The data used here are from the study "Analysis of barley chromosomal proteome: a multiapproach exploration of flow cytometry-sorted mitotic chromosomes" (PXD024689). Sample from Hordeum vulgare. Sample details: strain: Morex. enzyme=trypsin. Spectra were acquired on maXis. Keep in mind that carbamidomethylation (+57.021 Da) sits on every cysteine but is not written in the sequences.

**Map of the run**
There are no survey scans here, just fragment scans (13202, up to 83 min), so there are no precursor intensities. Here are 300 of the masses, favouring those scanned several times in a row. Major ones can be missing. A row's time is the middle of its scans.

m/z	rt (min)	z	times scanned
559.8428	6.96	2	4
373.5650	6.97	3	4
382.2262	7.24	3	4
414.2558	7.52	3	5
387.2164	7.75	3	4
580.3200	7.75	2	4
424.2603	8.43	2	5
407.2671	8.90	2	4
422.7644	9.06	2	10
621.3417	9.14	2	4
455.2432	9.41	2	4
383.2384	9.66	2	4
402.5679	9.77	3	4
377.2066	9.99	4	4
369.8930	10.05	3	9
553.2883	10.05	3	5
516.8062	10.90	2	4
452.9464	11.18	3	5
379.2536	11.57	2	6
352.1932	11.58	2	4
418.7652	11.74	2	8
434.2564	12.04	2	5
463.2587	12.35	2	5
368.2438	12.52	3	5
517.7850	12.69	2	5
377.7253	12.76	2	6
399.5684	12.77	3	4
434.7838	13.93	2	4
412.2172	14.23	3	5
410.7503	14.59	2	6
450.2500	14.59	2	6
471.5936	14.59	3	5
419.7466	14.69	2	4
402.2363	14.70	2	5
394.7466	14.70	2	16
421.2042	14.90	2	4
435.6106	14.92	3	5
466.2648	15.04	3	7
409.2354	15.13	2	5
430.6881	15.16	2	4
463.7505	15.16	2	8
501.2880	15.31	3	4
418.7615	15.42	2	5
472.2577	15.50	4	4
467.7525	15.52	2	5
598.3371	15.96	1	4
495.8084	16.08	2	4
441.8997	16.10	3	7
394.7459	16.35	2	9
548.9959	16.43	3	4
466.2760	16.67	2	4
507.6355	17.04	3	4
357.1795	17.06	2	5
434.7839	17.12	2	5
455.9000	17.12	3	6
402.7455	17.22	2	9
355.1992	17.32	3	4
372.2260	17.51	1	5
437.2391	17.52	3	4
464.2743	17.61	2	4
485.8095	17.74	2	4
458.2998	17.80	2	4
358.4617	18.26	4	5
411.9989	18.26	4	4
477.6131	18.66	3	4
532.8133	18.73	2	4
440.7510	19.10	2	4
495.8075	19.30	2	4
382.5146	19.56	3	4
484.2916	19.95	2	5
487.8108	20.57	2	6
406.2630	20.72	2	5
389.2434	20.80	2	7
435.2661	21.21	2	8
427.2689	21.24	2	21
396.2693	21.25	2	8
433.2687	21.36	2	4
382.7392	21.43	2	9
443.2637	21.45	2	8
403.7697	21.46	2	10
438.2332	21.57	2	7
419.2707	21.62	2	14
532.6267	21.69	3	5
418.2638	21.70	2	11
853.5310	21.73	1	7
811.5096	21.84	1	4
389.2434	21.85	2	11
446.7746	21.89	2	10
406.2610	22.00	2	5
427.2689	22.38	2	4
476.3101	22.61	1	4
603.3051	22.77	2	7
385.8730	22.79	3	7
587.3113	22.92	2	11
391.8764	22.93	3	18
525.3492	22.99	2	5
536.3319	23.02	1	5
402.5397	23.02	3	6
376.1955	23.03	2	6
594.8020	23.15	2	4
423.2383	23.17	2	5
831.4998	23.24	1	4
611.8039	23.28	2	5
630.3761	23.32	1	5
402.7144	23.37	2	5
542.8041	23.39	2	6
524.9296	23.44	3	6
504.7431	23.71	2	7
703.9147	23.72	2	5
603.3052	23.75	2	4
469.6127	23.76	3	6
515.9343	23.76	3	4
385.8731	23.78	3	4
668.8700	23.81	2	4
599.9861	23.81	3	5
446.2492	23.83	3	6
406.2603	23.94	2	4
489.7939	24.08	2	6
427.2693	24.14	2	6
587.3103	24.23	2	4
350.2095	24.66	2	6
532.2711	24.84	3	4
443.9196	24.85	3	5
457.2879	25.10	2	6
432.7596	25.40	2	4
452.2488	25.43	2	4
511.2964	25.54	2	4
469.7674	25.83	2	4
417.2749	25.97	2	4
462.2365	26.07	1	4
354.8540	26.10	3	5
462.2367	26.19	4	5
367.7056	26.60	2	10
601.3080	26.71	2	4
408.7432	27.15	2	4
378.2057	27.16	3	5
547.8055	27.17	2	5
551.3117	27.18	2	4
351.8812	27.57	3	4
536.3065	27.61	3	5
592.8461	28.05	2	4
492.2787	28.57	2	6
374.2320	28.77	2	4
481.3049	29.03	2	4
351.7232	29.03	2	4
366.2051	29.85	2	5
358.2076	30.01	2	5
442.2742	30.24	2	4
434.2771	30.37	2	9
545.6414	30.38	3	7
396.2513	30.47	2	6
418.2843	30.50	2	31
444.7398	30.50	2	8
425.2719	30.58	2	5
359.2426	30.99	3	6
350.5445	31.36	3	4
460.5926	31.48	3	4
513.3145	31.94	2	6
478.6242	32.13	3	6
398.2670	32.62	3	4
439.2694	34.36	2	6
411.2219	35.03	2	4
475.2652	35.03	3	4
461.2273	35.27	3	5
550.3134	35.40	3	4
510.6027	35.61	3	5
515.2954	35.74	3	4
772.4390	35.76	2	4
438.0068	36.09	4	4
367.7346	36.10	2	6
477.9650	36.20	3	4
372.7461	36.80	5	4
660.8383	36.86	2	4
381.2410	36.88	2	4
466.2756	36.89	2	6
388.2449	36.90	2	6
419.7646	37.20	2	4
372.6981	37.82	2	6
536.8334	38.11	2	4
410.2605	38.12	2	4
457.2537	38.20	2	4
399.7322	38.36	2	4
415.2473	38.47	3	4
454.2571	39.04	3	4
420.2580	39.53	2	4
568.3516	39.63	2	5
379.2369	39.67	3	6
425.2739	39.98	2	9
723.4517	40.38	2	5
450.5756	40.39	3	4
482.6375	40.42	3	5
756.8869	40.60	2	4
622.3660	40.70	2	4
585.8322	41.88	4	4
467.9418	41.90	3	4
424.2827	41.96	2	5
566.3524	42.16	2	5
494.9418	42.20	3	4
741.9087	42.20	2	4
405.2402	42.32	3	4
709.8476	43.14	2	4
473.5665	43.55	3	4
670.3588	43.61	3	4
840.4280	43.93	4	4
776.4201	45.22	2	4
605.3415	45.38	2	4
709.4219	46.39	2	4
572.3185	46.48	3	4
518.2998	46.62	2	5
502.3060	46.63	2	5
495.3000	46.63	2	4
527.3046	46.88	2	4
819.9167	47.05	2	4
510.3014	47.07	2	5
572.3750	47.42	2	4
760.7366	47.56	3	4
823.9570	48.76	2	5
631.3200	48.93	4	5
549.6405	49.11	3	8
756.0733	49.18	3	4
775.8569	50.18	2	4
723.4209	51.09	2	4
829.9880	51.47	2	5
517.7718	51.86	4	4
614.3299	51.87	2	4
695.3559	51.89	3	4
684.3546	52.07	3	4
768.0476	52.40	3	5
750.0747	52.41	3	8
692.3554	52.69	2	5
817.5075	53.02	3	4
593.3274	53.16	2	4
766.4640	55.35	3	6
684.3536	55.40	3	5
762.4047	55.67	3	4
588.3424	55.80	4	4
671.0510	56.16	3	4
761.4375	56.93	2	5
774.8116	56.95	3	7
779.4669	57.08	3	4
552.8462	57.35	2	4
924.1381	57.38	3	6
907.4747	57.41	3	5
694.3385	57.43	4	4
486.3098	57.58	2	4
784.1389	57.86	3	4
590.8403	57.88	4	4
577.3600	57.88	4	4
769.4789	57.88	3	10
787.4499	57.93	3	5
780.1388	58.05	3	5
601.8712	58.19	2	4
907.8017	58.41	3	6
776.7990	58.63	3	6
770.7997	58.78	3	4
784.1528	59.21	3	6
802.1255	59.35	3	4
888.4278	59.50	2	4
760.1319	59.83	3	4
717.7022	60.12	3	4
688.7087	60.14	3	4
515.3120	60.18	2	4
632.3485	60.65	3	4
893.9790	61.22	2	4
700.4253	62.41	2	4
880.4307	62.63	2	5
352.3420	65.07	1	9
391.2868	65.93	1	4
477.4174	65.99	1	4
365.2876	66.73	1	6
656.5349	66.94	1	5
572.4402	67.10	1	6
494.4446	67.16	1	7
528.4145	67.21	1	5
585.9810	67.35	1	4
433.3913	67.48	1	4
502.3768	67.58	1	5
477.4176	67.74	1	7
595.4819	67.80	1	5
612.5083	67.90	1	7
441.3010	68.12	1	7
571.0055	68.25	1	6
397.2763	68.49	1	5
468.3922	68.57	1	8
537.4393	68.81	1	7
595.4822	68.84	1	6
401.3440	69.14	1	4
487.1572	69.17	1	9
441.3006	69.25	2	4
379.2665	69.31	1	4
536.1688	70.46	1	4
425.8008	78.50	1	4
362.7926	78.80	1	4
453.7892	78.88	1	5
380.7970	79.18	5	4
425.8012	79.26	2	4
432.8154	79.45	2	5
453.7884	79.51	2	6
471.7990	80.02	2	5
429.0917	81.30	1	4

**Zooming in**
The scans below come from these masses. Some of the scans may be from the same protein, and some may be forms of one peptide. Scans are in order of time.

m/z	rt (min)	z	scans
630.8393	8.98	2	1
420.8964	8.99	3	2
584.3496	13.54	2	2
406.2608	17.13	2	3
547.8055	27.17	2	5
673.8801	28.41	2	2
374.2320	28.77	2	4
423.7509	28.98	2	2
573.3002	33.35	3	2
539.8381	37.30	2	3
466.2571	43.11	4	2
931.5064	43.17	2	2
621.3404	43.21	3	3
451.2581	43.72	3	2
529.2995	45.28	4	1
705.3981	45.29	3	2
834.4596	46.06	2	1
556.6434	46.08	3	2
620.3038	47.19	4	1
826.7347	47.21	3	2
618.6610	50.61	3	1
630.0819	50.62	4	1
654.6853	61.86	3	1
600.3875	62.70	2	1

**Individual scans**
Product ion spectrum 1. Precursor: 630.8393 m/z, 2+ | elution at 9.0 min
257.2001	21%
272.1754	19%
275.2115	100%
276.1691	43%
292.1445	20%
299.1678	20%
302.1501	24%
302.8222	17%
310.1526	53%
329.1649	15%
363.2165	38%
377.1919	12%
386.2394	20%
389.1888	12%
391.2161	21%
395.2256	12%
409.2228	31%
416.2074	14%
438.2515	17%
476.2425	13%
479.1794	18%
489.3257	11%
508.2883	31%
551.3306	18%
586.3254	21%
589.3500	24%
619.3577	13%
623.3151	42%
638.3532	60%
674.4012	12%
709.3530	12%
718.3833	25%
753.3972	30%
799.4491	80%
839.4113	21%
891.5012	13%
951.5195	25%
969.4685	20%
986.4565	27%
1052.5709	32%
Ions assigned: 275.2115: y2 +KK; 638.3532: y5 +SFE; 377.1919: y6^2 +D; 951.5195: y8 +VV; 1052.5709: y9 +T; 310.1526: b3 +HAT; 409.2228: b4 +V; 508.2883: b5 +V; 623.3151: b6 +D; 986.4565: b9 +SFE; 257.2001: y2-H2O; 386.2394: y3-H2O; 292.1445: b3-H2O; 391.2161: b4-H2O; 839.4113: b8-H2O; 479.1794: internal DSFE
Rank 1: HATVVDSFEKK
P(correct): 99%
From: Dolichyl-diphosphooligosaccharide--protein glycosyltransferase subunit 1 (LOC123449792, F2ECA0)

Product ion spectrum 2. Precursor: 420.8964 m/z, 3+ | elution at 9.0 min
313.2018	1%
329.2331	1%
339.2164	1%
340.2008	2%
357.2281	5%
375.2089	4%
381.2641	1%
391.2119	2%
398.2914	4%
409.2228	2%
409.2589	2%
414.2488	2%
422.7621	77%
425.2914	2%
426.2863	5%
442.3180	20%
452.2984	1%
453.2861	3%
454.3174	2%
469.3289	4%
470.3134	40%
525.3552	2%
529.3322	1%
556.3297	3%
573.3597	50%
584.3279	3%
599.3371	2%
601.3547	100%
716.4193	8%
Ions assigned: 409.2228: b4; 391.2119: b4-H2O
Rank 1: HATVVDSFEKK
P(correct): 60%
From: Dolichyl-diphosphooligosaccharide--protein glycosyltransferase subunit 1 (LOC123449792, F2ECA0), if the peptide is right

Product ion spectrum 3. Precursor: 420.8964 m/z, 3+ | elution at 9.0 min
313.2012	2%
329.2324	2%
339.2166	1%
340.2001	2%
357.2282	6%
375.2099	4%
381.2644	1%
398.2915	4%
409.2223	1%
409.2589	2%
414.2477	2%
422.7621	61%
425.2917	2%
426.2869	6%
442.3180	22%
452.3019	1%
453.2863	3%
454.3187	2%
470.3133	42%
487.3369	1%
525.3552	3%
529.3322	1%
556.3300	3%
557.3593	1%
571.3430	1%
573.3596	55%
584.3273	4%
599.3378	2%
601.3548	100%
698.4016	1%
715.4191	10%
Ions assigned: 409.2223: b4
Rank 1: HATVVDSFEKK
P(correct): 60%
From: Dolichyl-diphosphooligosaccharide--protein glycosyltransferase subunit 1 (LOC123449792, F2ECA0), if the peptide is right

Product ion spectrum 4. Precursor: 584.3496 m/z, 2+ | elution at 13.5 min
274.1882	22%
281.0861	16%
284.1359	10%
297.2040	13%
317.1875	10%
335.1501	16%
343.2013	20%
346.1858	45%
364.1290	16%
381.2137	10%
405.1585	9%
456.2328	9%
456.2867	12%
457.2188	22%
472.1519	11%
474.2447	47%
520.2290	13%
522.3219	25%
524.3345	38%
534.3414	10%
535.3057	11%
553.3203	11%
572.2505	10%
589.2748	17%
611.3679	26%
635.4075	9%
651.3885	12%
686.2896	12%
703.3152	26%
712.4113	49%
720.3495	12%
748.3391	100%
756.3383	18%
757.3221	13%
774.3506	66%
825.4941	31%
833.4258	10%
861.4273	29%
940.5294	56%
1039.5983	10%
Ions assigned: 274.1882: y2 +VR; 524.3345: y4 +HI; 611.3679: y5 +S; 712.4113: y6 +T; 825.4941: y7 +L; 940.5294: y8 +D; 1039.5983: y9 +V; 343.2013: b3 +KVD; 456.2867: b4 +L
Rank 1: KVDLTSHIVR
P(correct): 99%
From: Dolichyl-diphosphooligosaccharide--protein glycosyltransferase subunit 1 (LOC123449792, F2ECA0)

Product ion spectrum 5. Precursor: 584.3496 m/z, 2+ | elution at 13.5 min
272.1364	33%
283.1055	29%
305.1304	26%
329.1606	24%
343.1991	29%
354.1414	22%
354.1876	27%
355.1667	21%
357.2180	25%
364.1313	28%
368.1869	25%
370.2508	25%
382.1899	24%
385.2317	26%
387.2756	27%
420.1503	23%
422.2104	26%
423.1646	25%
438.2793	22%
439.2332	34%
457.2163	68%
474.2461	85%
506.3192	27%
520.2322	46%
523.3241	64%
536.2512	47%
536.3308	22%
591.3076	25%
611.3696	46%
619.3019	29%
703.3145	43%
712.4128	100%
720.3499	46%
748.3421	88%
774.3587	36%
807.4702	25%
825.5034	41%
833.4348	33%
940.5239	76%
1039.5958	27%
The same precursor as scan 4 and at about the same time. Shared peaks include scan 4's b3, y5, y6, y7, y8 and y9.
Ions assigned: 387.2756: y3 +IVR; 611.3696: y5 +SH; 712.4128: y6 +T; 825.5034: y7 +L; 940.5239: y8 +D; 1039.5958: y9 +V; 343.1991: b3 +KVD; 370.2508: y3-NH3; 506.3192: y4-H2O; 438.2793: b4-H2O; 439.2332: internal LTSH
Rank 1: KVDLTSHIVR
P(correct): 99%
From: Dolichyl-diphosphooligosaccharide--protein glycosyltransferase subunit 1 (LOC123449792, F2ECA0)

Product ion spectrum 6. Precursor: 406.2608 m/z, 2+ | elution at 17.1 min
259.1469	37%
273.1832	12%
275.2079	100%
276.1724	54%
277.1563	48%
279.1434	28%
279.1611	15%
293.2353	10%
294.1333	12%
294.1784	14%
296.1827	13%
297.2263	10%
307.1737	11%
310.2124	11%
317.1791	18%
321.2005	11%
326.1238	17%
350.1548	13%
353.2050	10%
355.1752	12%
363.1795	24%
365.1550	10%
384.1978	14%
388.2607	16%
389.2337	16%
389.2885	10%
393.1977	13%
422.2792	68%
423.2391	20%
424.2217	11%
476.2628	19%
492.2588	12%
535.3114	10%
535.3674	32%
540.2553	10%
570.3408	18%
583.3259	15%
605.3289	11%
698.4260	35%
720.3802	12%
Ions assigned: no assignments
Rank 1: no reliable match

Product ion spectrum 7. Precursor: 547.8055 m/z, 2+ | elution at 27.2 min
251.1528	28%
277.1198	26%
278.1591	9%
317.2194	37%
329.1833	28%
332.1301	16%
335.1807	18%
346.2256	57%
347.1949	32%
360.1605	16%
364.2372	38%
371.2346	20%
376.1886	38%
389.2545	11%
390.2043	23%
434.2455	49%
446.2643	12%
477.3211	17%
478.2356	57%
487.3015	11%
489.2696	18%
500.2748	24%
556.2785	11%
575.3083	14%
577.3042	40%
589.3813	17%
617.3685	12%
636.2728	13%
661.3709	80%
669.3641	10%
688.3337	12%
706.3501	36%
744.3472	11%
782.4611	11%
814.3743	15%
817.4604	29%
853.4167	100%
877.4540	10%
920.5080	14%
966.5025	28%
Ions assigned: 347.1949: y3 +EAK; 478.2356: y4 +M; 577.3042: y5 +V; 706.3501: y6 +E; 853.4167: y7 +F; 966.5025: y8 +L; 389.2545: b3 +KLF; 617.3685: b5 +EV; 877.4540: b7 +ME; 329.1833: y3-H2O; 688.3337: y6-H2O; 332.1301: internal MEA; 360.1605: internal EVM; 376.1886: internal FEV; 390.2043: internal LFE; 489.2696: internal LFEV
Rank 1: KLFEVMEAK
P(correct): 99%
From: Uridine 5'-monophosphate synthase (LOC123445537, F2E520)

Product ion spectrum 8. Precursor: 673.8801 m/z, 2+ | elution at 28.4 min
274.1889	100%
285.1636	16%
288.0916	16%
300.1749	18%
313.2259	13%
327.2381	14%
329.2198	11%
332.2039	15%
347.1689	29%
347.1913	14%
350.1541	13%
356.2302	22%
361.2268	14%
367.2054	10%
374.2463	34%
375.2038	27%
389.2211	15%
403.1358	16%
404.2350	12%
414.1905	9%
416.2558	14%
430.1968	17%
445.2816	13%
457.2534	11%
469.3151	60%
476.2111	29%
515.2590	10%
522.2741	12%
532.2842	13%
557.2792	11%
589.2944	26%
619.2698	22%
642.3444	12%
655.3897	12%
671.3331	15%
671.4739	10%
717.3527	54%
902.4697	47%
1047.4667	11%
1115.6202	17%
Ions assigned: 347.1689: y3 +DGR; 476.2111: y4 +E; 589.2944: y5 +L; 717.3527: y6 +Q; 902.4697: y8 +GK; 374.2463: b3 +LIF; 445.2816: b4 +A; 1115.6202: b10; 356.2302: b3-H2O; 389.2211: internal IFAG
Rank 1: LIFAGKQLEDGR
P(correct): 99%
From: Ubiquitin-ribosomal protein eS31z fusion protein (MUB1, P0CG86) (or a close relative)

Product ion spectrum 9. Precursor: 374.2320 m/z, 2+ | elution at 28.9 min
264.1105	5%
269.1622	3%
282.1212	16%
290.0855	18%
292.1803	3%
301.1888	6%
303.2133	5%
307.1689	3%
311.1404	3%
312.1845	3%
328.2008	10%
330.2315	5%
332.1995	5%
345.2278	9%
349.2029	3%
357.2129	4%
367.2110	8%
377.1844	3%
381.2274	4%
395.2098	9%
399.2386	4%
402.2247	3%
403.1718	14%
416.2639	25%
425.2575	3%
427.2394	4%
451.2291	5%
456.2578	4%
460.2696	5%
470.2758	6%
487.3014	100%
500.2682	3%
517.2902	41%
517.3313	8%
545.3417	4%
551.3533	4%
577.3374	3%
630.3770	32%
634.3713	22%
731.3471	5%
Ions assigned: 345.2278: y3 +LGR; 416.2639: y4 +A; 487.3014: y5 +A; 634.3713: y6 +F; 332.1995: b3 +LFA; 328.2008: y3-NH3; 399.2386: y4-NH3; 470.2758: y5-NH3
Rank 1: LFAALGR
P(correct): 75%
From: phenylalanine--tRNA ligase (F2DMI0), if the peptide is right

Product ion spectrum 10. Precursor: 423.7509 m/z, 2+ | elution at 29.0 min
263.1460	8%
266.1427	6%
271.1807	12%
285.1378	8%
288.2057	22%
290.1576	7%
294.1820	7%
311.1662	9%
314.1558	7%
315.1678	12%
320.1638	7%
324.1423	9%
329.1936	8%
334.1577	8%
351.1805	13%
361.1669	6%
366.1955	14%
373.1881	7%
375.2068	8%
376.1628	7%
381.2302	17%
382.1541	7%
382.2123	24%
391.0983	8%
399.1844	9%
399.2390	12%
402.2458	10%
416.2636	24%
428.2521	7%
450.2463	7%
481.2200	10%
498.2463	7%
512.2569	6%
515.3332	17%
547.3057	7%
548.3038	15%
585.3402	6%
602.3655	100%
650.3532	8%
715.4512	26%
Ions assigned: 288.2057: y2 +LR; 416.2636: y3 +Q; 515.3332: y4 +V; 602.3655: y5 +S; 715.4512: y6 +L; 271.1807: y2-NH3; 399.2390: y3-NH3; 585.3402: y5-NH3; 314.1558: b3-H2O; 315.1678: internal SVQ; 428.2521: internal LSVQ
Rank 1: MLSVQLR
P(correct): 95%
From: H15 domain-containing protein (LOC123427443, A0A8I6WV37)

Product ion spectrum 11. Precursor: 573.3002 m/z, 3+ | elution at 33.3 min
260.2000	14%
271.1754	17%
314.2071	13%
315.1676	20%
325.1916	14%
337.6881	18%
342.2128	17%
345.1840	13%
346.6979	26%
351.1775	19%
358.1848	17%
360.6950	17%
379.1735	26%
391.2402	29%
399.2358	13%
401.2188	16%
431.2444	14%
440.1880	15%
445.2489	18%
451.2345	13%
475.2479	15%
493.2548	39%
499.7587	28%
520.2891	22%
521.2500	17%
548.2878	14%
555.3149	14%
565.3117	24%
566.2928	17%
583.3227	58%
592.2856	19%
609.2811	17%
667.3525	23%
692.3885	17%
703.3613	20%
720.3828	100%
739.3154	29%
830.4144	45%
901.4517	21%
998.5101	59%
Ions assigned: 260.2000: y2 +IK; 391.2402: y3 +M; 520.2891: y4 +E; 667.3525: y5 +F; 830.4144: y6 +Y; 901.4517: y7 +A; 451.2345: y7^2; 998.5101: y8 +P; 499.7587: y8^2; 271.1754: b3 +KAA; 342.2128: b4 +A; 399.2358: b5 +G; 583.3227: b7 +PS; 720.3828: b8 +H; 360.6950: b8^2; 325.1916: b4-NH3; 565.3117: b7-H2O; 566.2928: b7-NH3; 703.3613: b8-NH3; 692.3885: a8; 379.1735: internal GPSH; 739.3154: internal PAYFEM
Rank 1: KAAAGPSHPAYFEMIK
P(correct): 99%
From: H15 domain-containing protein (LOC123427443, A0A8I6WV37)

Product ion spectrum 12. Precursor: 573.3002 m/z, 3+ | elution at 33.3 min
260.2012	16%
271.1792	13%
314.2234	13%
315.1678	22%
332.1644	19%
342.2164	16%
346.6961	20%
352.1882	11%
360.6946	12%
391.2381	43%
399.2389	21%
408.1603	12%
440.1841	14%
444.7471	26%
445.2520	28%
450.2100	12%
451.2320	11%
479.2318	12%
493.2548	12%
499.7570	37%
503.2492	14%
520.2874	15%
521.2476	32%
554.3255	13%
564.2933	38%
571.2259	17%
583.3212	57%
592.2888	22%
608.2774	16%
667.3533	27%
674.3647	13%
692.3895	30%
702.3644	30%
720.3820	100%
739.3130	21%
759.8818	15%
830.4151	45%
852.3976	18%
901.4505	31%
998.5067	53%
The same precursor as scan 11 and at about the same time. The peaks in common include that scan's y3, y4, y5, y6, y7, y7^2, y8 and y8^2.
Ions assigned: 260.2012: y2 +IK; 391.2381: y3 +M; 520.2874: y4 +E; 667.3533: y5 +F; 830.4151: y6 +Y; 901.4505: y7 +A; 451.2320: y7^2; 998.5067: y8 +P; 499.7570: y8^2; 759.8818: y14^2; 271.1792: b3 +KAA; 342.2164: b4 +A; 399.2389: b5 +G; 583.3212: b7 +PS; 720.3820: b8 +H; 360.6946: b8^2; 444.7471: b10^2 +PA; 503.2492: y4-NH3; 702.3644: b8-H2O; 352.1882: b8-NH3^2; 314.2234: a4; 692.3895: a8; 332.1644: internal PAY; 408.1603: internal FEM; 440.1841: internal YFE; 479.2318: internal PAYF; 521.2476: internal FEMI; 571.2259: internal YFEM; 608.2774: internal PAYFE; 739.3130: internal PAYFEM; 445.2520: b10^2 13C
Rank 1: KAAAGPSHPAYFEMIK
P(correct): 99%
From: H15 domain-containing protein (LOC123427443, A0A8I6WV37)

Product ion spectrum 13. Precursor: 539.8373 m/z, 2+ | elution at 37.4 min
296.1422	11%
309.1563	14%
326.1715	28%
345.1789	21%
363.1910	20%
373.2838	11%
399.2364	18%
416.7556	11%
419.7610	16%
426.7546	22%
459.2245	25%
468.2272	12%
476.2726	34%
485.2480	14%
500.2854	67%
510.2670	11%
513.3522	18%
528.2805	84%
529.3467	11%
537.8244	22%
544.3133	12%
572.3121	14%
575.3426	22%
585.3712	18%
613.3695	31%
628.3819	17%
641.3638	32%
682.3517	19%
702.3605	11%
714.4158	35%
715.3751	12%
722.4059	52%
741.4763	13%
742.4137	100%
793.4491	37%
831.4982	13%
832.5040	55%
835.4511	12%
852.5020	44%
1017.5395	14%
Ions assigned: no assignments
Rank 1: no confident match

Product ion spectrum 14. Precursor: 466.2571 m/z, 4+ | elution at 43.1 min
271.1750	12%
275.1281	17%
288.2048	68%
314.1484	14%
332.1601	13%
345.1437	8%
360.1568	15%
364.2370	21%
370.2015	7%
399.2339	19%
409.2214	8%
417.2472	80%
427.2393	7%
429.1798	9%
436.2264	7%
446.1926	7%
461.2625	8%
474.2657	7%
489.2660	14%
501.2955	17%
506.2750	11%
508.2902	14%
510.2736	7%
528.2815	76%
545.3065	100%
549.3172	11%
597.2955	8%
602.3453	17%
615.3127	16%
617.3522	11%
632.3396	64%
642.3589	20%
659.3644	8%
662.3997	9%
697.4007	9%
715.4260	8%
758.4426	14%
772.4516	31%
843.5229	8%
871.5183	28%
Ions assigned: 288.2048: y2 +LR; 417.2472: y3 +E; 545.3065: y4 +Q; 632.3396: y5 +S; 364.2370: b3 +ILH; 501.2955: b4 +H; 602.3453: b5 +T; 715.4260: b6 +I; 772.4516: b7 +G; 871.5183: b8 +V; 271.1750: y2-NH3; 399.2339: y3-H2O; 528.2815: y4-NH3; 615.3127: y5-NH3; 843.5229: a8; 275.1281: internal HH; 345.1437: internal SQE; 360.1568: internal PDF; 409.2214: internal HTIG
Rank 1: ILHHTIGVPDFSQELR
P(correct): 99%
From: pyruvate decarboxylase (LOC123448899, F2DH57)

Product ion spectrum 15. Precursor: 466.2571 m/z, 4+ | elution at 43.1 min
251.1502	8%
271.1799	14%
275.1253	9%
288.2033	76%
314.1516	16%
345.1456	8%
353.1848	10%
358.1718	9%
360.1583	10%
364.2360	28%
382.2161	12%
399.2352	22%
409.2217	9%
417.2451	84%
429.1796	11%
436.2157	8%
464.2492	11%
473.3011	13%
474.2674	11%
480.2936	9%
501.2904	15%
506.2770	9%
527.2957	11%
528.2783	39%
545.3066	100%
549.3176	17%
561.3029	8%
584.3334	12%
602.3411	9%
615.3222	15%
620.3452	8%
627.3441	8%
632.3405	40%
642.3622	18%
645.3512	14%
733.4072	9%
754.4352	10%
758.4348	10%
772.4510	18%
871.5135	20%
Same precursor as scan 14 and at about the same time. Recurring here: scan 14's b4, b5, b7, b8, y2, y3, y4 and y5.
Ions assigned: 288.2033: y2 +LR; 417.2451: y3 +E; 545.3066: y4 +Q; 632.3405: y5 +S; 364.2360: b3 +ILH; 501.2904: b4 +H; 251.1502: b4^2; 602.3411: b5 +T; 772.4510: b7 +IG; 871.5135: b8 +V; 271.1799: y2-NH3; 399.2352: y3-H2O; 527.2957: y4-H2O; 528.2783: y4-NH3; 584.3334: b5-H2O; 754.4352: b7-H2O; 473.3011: a4; 275.1253: internal HH; 360.1583: internal PDF; 409.2217: internal HTIG
Rank 1: ILHHTIGVPDFSQELR
P(correct): 99%
From: pyruvate decarboxylase (LOC123448899, F2DH57)

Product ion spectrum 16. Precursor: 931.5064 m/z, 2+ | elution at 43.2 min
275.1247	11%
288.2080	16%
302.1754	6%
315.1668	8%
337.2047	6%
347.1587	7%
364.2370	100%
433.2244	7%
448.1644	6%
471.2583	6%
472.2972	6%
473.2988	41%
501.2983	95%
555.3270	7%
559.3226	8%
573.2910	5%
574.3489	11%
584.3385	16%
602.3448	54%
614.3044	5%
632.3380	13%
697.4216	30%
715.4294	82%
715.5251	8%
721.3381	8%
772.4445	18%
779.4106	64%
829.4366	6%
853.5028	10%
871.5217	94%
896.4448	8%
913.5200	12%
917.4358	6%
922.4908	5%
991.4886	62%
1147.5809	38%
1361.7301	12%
Same neutral mass as scan 14, in a different charge state and at about the same time. Shared peaks include scan 14's b3, b4, b5, b6, b7, b8, y2 and y5.
Ions assigned: 288.2080: y2 +LR; 632.3380: y5 +SQE; 779.4106: y6 +F; 991.4886: y8 +PD; 1147.5809: y10 +GV; 1361.7301: y12 +TI; 364.2370: b3 +ILH; 501.2983: b4 +H; 602.3448: b5 +T; 715.4294: b6 +I; 772.4445: b7 +G; 871.5217: b8 +V; 584.3385: b5-H2O; 697.4216: b6-H2O; 853.5028: b8-H2O; 473.2988: a4; 574.3489: a5; 922.4908: parent-H2O^2; 275.1247: internal HH
Rank 1: ILHHTIGVPDFSQELR
P(correct): 99%
From: pyruvate decarboxylase (LOC123448899, F2DH57)

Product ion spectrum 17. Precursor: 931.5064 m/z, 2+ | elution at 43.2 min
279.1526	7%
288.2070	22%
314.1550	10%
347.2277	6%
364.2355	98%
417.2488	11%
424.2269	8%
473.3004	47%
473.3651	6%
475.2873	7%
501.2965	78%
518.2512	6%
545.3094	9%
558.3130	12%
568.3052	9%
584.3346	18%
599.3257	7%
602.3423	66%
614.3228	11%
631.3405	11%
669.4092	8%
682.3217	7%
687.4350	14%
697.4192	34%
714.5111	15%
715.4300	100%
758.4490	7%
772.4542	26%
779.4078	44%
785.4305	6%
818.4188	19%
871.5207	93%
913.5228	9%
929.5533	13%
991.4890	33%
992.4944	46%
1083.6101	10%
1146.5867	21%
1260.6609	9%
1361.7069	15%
Same precursor as scan 16 and at about the same time. The peaks in common include scan 16's b5, b6, b7, b8, y2, y6, y8 and y12.
Ions assigned: 288.2070: y2 +LR; 417.2488: y3 +E; 545.3094: y4 +Q; 779.4078: y6 +FS; 991.4890: y8 +PD; 1260.6609: y11 +IGV; 1361.7069: y12 +T; 818.4188: y14^2 +HH; 364.2355: b3 +ILH; 501.2965: b4 +H; 602.3423: b5 +T; 715.4300: b6 +I; 772.4542: b7 +G; 871.5207: b8 +V; 1083.6101: b10 +PD; 614.3228: y5-H2O; 584.3346: b5-H2O; 697.4192: b6-H2O; 473.3004: a4; 687.4350: a6
Rank 1: ILHHTIGVPDFSQELR
P(correct): 99%
From: pyruvate decarboxylase (LOC123448899, F2DH57)

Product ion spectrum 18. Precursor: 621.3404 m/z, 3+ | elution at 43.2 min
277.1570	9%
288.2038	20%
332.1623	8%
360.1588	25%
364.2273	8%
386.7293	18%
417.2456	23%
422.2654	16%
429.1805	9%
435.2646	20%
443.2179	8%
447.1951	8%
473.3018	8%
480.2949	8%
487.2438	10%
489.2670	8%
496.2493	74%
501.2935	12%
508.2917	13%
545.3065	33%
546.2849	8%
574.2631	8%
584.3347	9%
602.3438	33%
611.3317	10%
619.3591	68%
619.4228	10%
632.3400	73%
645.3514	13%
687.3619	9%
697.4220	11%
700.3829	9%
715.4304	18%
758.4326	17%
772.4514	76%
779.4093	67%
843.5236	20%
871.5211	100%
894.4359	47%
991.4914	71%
The same neutral mass as scan 14, at another charge and at about the same time. The peaks in common include that scan's b5, b6, b7, b8, y2, y3, y4 and y5.
Ions assigned: 288.2038: y2 +LR; 417.2456: y3 +E; 545.3065: y4 +Q; 632.3400: y5 +S; 779.4093: y6 +F; 894.4359: y7 +D; 991.4914: y8 +P; 496.2493: y8^2; 501.2935: b4; 602.3438: b5 +T; 715.4304: b6 +I; 772.4514: b7 +G; 386.7293: b7^2; 871.5211: b8 +V; 487.2438: y8-H2O^2; 584.3347: b5-H2O; 697.4220: b6-H2O; 473.3018: a4; 843.5236: a8; 360.1588: internal PDF
Rank 1: ILHHTIGVPDFSQELR
P(correct): 99%
From: pyruvate decarboxylase (LOC123448899, F2DH57)

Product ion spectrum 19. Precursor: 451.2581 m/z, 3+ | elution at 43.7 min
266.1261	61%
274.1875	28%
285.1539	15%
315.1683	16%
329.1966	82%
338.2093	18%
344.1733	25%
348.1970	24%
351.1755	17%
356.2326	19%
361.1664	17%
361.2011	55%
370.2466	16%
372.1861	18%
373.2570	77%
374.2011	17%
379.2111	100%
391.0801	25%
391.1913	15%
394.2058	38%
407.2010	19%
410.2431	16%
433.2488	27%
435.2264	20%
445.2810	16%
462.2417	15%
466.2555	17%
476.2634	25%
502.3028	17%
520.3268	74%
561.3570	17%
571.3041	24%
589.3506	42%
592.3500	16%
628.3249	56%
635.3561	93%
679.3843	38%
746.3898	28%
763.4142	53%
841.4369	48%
Ions assigned: 274.1875: y2 +VR; 373.2570: y3 +V; 520.3268: y4 +F; 635.3561: y5 +D; 763.4142: y6 +Q; 266.1261: b2 +HQ; 379.2111: b3 +L; 476.2634: b4 +P; 589.3506: b5 +I; 356.2326: y3-NH3; 746.3898: y6-NH3; 361.2011: b3-H2O; 561.3570: a5
Rank 1: HQLPIQDFVVR
P(correct): 99%
From: Aspartyl aminopeptidase (LOC123396723, A0A8I6XSD2)

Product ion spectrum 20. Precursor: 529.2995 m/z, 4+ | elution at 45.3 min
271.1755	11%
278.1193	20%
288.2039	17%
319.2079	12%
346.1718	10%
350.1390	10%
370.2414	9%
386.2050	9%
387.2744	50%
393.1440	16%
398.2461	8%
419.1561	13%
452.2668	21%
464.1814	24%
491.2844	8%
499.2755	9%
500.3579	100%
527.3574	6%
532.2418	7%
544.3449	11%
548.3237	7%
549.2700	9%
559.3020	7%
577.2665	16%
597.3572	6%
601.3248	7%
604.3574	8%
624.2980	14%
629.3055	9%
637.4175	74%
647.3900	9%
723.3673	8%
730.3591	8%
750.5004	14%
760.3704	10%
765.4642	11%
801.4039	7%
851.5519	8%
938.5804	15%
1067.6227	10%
Ions assigned: 288.2039: y2 +LR; 387.2744: y3 +V; 500.3579: y4 +L; 637.4175: y5 +H; 319.2079: y5^2; 750.5004: y6 +L; 851.5519: y7 +T; 938.5804: y8 +S; 1067.6227: y9 +E; 271.1755: y2-NH3; 370.2414: y3-NH3; 386.2050: internal QKE; 393.1440: internal DYN; 464.1814: internal ADYN
Rank 1: TLADYNIQKESTLHLVLR
P(correct): 90%
From: Ubiquitin-ribosomal protein eS31z fusion protein (MUB1, P0CG86) (or a close relative)

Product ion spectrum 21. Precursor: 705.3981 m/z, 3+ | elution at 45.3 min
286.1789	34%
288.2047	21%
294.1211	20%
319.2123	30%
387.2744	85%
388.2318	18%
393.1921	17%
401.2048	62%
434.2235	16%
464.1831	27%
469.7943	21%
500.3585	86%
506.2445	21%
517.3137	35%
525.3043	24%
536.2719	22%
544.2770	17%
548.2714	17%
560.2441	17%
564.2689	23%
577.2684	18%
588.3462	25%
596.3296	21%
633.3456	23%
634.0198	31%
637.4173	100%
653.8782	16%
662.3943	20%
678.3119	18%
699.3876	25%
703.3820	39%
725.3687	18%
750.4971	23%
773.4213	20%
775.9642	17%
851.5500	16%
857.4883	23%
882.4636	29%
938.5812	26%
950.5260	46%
Same neutral mass as scan 20, at another charge and at about the same time. Recurring here: that scan's y2, y3, y4, y5, y5^2, y6, y7 and y8.
Ions assigned: 288.2047: y2 +LR; 387.2744: y3 +V; 500.3585: y4 +L; 637.4173: y5 +H; 319.2123: y5^2; 750.4971: y6 +L; 851.5500: y7 +T; 938.5812: y8 +S; 469.7943: y8^2; 662.3943: y11^2 +QKE; 775.9642: y13^2 +NI; 857.4883: y14^2 +Y; 950.5260: y16^2 +AD; 634.0198: y16^3; 286.1789: b3 +TLA; 401.2048: b4 +D; 564.2689: b5 +Y; 678.3119: b6 +N; 653.8782: y11-NH3^2; 536.2719: a5; 699.3876: parent-H2O^3; 464.1831: internal ADYN
Rank 1: TLADYNIQKESTLHLVLR
P(correct): 98%
From: Ubiquitin-ribosomal protein eS31z fusion protein (MUB1, P0CG86) (or a close relative)

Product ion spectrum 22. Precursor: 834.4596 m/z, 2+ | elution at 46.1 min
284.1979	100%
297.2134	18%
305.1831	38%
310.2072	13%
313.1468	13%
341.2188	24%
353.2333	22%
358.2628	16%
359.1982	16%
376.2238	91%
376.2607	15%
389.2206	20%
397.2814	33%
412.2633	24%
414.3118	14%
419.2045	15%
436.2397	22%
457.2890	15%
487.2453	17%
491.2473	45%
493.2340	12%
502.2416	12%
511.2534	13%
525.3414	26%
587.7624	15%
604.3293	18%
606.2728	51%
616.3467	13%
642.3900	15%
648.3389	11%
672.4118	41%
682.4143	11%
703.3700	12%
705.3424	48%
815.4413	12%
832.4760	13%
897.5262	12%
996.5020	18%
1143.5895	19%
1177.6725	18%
Ions assigned: 305.1831: y3 +TGK; 376.2238: y4 +A; 491.2473: y5 +D; 606.2728: y6 +D; 705.3424: y7 +V; 996.5020: y9 +YK; 284.1979: b3 +LAV; 397.2814: b4 +L; 525.3414: b5 +Q; 672.4118: b6 +F; 1177.6725: b10; 359.1982: y4-NH3; 341.2188: internal VLQ; 389.2206: internal LQF
Rank 1: LAVLQFYKVDDATGK
P(correct): 99%
From: Ubiquitin-ribosomal protein eS31z fusion protein (MUB1, P0CG86)

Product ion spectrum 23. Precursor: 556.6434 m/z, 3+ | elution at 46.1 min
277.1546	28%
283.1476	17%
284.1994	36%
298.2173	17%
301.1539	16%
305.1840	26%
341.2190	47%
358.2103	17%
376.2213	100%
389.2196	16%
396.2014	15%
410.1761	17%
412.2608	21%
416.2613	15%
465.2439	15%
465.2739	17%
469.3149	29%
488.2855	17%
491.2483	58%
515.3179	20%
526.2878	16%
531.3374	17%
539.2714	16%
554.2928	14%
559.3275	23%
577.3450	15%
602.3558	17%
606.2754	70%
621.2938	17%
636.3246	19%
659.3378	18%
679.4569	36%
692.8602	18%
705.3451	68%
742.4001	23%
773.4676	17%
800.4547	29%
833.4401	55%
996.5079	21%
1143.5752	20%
The same neutral mass as scan 22, in a different charge state and at about the same time. Recurring here: scan 22's b3, y3, y4, y5, y6, y7 and y9.
Ions assigned: 305.1840: y3 +TGK; 376.2213: y4 +A; 491.2483: y5 +D; 606.2754: y6 +D; 705.3451: y7 +V; 833.4401: y8 +K; 996.5079: y9 +Y; 1143.5752: y10 +F; 636.3246: y11^2 +Q; 692.8602: y12^2 +L; 742.4001: y13^2 +V; 284.1994: b3 +LAV; 358.2103: y4-H2O; 341.2190: internal VLQ; 389.2196: internal LQF; 412.2608: internal AVLQ
Rank 1: LAVLQFYKVDDATGK
P(correct): 99%
From: Ubiquitin-ribosomal protein eS31z fusion protein (MUB1, P0CG86)

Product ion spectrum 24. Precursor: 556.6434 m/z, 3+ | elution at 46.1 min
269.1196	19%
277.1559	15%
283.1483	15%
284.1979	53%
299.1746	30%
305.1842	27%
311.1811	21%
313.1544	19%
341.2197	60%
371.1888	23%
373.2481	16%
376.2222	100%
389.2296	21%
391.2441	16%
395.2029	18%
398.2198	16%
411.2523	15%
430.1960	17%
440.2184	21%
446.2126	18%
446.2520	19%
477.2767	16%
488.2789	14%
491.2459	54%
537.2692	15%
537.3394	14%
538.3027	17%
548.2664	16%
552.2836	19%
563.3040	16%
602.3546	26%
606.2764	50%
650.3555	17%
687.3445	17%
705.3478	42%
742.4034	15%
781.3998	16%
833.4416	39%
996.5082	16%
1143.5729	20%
Same precursor as scan 23 and at about the same time. Recurring here: scan 23's y4, y5, y6, y7, y8, y9, y10 and y13^2.
Ions assigned: 305.1842: y3 +TGK; 376.2222: y4 +A; 491.2459: y5 +D; 606.2764: y6 +D; 705.3478: y7 +V; 833.4416: y8 +K; 996.5082: y9 +Y; 1143.5729: y10 +F; 742.4034: y13^2 +VLQ; 284.1979: b3 +LAV; 687.3445: y7-H2O; 341.2197: internal VLQ; 538.3027: internal FYKV; 552.2836: internal LQFY
Rank 1: LAVLQFYKVDDATGK
P(correct): 99%
From: Ubiquitin-ribosomal protein eS31z fusion protein (MUB1, P0CG86)

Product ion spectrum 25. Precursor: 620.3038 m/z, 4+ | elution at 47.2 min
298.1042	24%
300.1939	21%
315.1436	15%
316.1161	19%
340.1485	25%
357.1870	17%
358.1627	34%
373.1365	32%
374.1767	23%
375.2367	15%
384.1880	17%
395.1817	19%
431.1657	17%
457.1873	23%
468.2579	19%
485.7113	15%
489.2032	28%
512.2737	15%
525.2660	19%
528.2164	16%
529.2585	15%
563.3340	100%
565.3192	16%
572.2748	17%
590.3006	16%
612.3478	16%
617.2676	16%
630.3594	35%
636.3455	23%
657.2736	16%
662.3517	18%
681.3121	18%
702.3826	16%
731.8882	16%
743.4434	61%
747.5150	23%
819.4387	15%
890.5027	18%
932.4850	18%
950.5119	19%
Ions assigned: 563.3340: y4; 468.2579: y7^2 +RTD; 590.3006: y9^2 +ED; 731.8882: y12^2 +VIA; 374.1767: b3 +MLE; 489.2032: b4 +D; 617.2676: b6 +AG; 298.1042: internal EDA-H2O; 316.1161: internal EDA; 358.1627: internal LED; 373.1365: internal EDAG; 457.1873: internal GFHD
Rank 1: MLEDAGFHDVIAEDRTDQFLR
P(correct): 90%
From: phosphoethanolamine N-methyltransferase (LOC123447787, A0A8I6WLS8)

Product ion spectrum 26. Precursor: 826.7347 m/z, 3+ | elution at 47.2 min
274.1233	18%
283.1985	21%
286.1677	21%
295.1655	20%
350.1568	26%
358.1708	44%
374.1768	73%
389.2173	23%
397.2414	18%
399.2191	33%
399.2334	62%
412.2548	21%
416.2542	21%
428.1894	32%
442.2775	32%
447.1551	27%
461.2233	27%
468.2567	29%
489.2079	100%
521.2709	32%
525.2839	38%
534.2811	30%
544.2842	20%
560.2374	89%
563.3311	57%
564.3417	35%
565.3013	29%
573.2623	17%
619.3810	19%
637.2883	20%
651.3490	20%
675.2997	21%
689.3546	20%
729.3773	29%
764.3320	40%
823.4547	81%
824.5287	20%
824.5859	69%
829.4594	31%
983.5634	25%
The same neutral mass as scan 25, at another charge and at about the same time. Shared peaks include that scan's b3, b4, y4 and y7^2.
Ions assigned: 563.3311: y4; 468.2567: y7^2 +RTD; 374.1768: b3 +MLE; 489.2079: b4 +D; 560.2374: b5 +A; 764.3320: b7 +GF; 389.2173: internal QFL
Rank 1: MLEDAGFHDVIAEDRTDQFLR
P(correct): 90%
From: phosphoethanolamine N-methyltransferase (LOC123447787, A0A8I6WLS8)

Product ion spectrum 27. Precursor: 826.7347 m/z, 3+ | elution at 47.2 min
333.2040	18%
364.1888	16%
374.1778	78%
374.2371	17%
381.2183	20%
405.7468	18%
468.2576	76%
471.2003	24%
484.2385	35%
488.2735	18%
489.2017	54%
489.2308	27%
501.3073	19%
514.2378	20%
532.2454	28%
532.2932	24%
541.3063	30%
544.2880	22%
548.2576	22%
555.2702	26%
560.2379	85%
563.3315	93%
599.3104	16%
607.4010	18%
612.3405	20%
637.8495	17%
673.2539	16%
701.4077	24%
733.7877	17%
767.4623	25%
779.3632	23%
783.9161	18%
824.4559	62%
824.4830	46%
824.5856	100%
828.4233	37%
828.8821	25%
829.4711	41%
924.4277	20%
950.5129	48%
The same precursor as scan 26 and at about the same time. Shared peaks include scan 26's b3, b4, b5, y4 and y7^2.
Ions assigned: 563.3315: y4; 468.2576: y7^2 +RTD; 374.1778: b3 +MLE; 489.2017: b4 +D; 560.2379: b5 +A; 532.2454: a5
Rank 1: MLEDAGFHDVIAEDRTDQFLR
P(correct): 90%
From: phosphoethanolamine N-methyltransferase (LOC123447787, A0A8I6WLS8)

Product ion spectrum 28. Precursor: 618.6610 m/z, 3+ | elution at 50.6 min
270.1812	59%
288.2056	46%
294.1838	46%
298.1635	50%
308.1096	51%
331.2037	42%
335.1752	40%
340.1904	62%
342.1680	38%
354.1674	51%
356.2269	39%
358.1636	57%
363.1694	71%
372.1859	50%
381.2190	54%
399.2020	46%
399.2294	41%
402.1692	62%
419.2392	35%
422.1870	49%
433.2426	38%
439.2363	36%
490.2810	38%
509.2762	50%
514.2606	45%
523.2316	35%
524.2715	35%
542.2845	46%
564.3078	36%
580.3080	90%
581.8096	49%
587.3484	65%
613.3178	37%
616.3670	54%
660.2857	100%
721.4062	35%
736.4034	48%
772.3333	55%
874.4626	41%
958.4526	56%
Ions assigned: 422.1870: y3 +CSR; 523.2316: y4 +T; 660.2857: y5 +H; 958.4526: y9; 270.1812: b3 +AVV; 399.2294: b4 +E; 381.2190: b4-H2O
Rank 1: AVVEELAALGAAVHTCSR
P(correct): 80%
From: Ketoreductase domain-containing protein (LOC123449041, A0A8I6XJ20), if the peptide is right

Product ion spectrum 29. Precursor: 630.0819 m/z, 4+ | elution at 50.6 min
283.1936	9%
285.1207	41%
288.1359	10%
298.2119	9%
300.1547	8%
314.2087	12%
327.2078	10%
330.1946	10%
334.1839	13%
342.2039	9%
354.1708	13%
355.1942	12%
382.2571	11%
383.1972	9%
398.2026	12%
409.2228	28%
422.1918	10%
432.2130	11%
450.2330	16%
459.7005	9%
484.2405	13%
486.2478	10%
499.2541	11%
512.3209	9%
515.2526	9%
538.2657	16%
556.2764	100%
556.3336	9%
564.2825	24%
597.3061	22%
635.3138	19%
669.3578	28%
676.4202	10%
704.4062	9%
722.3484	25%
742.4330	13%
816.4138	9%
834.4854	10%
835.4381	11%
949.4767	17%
Ions assigned: 285.1207: y2 +HE; 398.2026: y3 +L; 499.2541: y4 +T; 556.2764: y5 +G; 669.3578: y6 +L; 538.2657: y5-H2O; 722.3484: y12-NH3^2; 835.4381: y14-NH3^2; 342.2039: internal DIL; 409.2228: internal GTLH; 484.2405: internal PEKE
Rank 1: LAPEKEYLLYREDDILGTLHE
P(correct): 90%
From: Protein groES (LOC123425064, F2DB07)

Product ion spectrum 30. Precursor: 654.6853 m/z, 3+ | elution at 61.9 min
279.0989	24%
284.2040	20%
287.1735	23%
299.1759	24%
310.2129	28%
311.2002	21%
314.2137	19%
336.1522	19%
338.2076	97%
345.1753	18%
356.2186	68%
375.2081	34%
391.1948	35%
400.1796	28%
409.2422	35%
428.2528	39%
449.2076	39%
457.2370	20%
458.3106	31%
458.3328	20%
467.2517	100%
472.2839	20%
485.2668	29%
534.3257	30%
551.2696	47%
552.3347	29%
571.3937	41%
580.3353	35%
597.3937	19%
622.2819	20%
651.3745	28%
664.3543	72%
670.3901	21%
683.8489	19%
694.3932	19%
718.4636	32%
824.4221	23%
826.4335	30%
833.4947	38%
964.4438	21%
Ions assigned: 551.2696: y4; 664.3543: y5 +I; 356.2186: b3 +ELL; 485.2668: b4 +E; 338.2076: b3-H2O; 467.2517: b4-H2O; 580.3353: b5-H2O; 651.3745: b6-H2O; 428.2528: internal AEKV
Rank 1: ELLELAEKVGSEICMLK
P(correct): 90%
From: Uridine 5'-monophosphate synthase (LOC123445537, F2E520)

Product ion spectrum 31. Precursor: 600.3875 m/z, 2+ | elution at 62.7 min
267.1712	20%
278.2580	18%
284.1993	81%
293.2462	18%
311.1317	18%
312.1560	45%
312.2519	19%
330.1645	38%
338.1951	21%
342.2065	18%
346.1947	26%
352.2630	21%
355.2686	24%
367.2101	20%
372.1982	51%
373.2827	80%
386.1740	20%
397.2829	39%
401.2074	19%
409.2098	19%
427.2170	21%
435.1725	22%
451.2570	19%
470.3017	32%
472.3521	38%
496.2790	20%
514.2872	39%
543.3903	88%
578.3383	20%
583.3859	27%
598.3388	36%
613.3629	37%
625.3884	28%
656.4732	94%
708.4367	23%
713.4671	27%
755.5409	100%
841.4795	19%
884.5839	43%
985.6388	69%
Ions assigned: 373.2827: y3 +LLK; 472.3521: y4 +V; 543.3903: y5 +A; 656.4732: y6 +L; 755.5409: y7 +V; 884.5839: y8 +E; 985.6388: y9 +T; 427.2170: b4-H2O; 284.1993: internal VLA; 342.2065: internal EVL; 397.2829: internal LAVL
Rank 1: TLTEVLAVLLK
P(correct): 99%
From: Uridine 5'-monophosphate synthase (LOC123445537, F2E520)

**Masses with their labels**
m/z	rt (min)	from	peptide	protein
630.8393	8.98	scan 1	HATVVDSFEKK	Dolichyl-diphosphooligosaccharide--protein glycosyltransferase subunit 1 (F2ECA0)
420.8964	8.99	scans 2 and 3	HATVVDSFEKK (uncertain)	Dolichyl-diphosphooligosaccharide--protein glycosyltransferase subunit 1 (F2ECA0), if the peptide is right
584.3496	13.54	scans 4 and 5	KVDLTSHIVR	Dolichyl-diphosphooligosaccharide--protein glycosyltransferase subunit 1 (F2ECA0)
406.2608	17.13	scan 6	unassigned	-
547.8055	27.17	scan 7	KLFEVMEAK	Uridine 5'-monophosphate synthase (F2E520)
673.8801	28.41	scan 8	LIFAGKQLEDGR	MUB1 (or a close relative)
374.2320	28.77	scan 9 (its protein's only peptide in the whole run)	LFAALGR (uncertain)	phenylalanine--tRNA ligase (F2DMI0), if the peptide is right (rests on one peptide)
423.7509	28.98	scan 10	MLSVQLR	H15 domain-containing protein (A0A8I6WV37)
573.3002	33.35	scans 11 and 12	KAAAGPSHPAYFEMIK	H15 domain-containing protein (A0A8I6WV37)
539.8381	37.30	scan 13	unassigned	-
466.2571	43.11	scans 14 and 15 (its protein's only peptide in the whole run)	ILHHTIGVPDFSQELR	pyruvate decarboxylase (F2DH57) (rests on one peptide)
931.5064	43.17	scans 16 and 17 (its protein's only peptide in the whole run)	ILHHTIGVPDFSQELR	pyruvate decarboxylase (F2DH57) (rests on one peptide)
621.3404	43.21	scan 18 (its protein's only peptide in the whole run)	ILHHTIGVPDFSQELR	pyruvate decarboxylase (F2DH57) (rests on one peptide)
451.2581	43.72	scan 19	HQLPIQDFVVR	Aspartyl aminopeptidase (A0A8I6XSD2)
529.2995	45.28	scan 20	TLADYNIQKESTLHLVLR	MUB1 (or a close relative)
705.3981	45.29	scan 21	TLADYNIQKESTLHLVLR	MUB1 (or a close relative)
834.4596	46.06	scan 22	LAVLQFYKVDDATGK	MUB1
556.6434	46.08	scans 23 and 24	LAVLQFYKVDDATGK	MUB1
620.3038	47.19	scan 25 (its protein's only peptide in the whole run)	MLEDAGFHDVIAEDRTDQFLR	phosphoethanolamine N-methyltransferase (A0A8I6WLS8) (rests on one peptide)
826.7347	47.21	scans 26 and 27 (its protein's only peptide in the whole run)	MLEDAGFHDVIAEDRTDQFLR	phosphoethanolamine N-methyltransferase (A0A8I6WLS8) (rests on one peptide)
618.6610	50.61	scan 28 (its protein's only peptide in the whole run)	AVVEELAALGAAVHTCSR (uncertain)	Ketoreductase domain-containing protein (A0A8I6XJ20), if the peptide is right (rests on one peptide)
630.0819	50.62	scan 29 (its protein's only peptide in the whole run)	LAPEKEYLLYREDDILGTLHE	Protein groES (F2DB07) (rests on one peptide)
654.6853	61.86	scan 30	ELLELAEKVGSEICMLK	Uridine 5'-monophosphate synthase (F2E520)
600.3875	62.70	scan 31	TLTEVLAVLLK	Uridine 5'-monophosphate synthase (F2E520)

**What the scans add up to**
- Scans 1, 4 and 5: 2 peptides of Dolichyl-diphosphooligosaccharide--protein glycosyltransferase subunit 1 (LOC123449792, F2ECA0). These scans cover residues 36-45 and 569-579 of its 613 residues. Scans 2 and 3 may belong here too.
- Scans 7, 30 and 31: 3 peptides of Uridine 5'-monophosphate synthase (LOC123445537, F2E520). These scans cover residues 171-181, 236-244 and 259-275 of its 477 residues.
- Scans 8, 20, 21, 22, 23 and 24: 3 peptides of Ubiquitin-ribosomal protein eS31z fusion protein (MUB1, P0CG86). These scans cover residues 43-72 and 100-114 of its 155 residues. 2 of the peptides could also come from a close relative.
- Scans 10, 11 and 12: 2 peptides of H15 domain-containing protein (LOC123427443, A0A8I6WV37). These scans cover residues 23-38 and 74-80 of its 201 residues.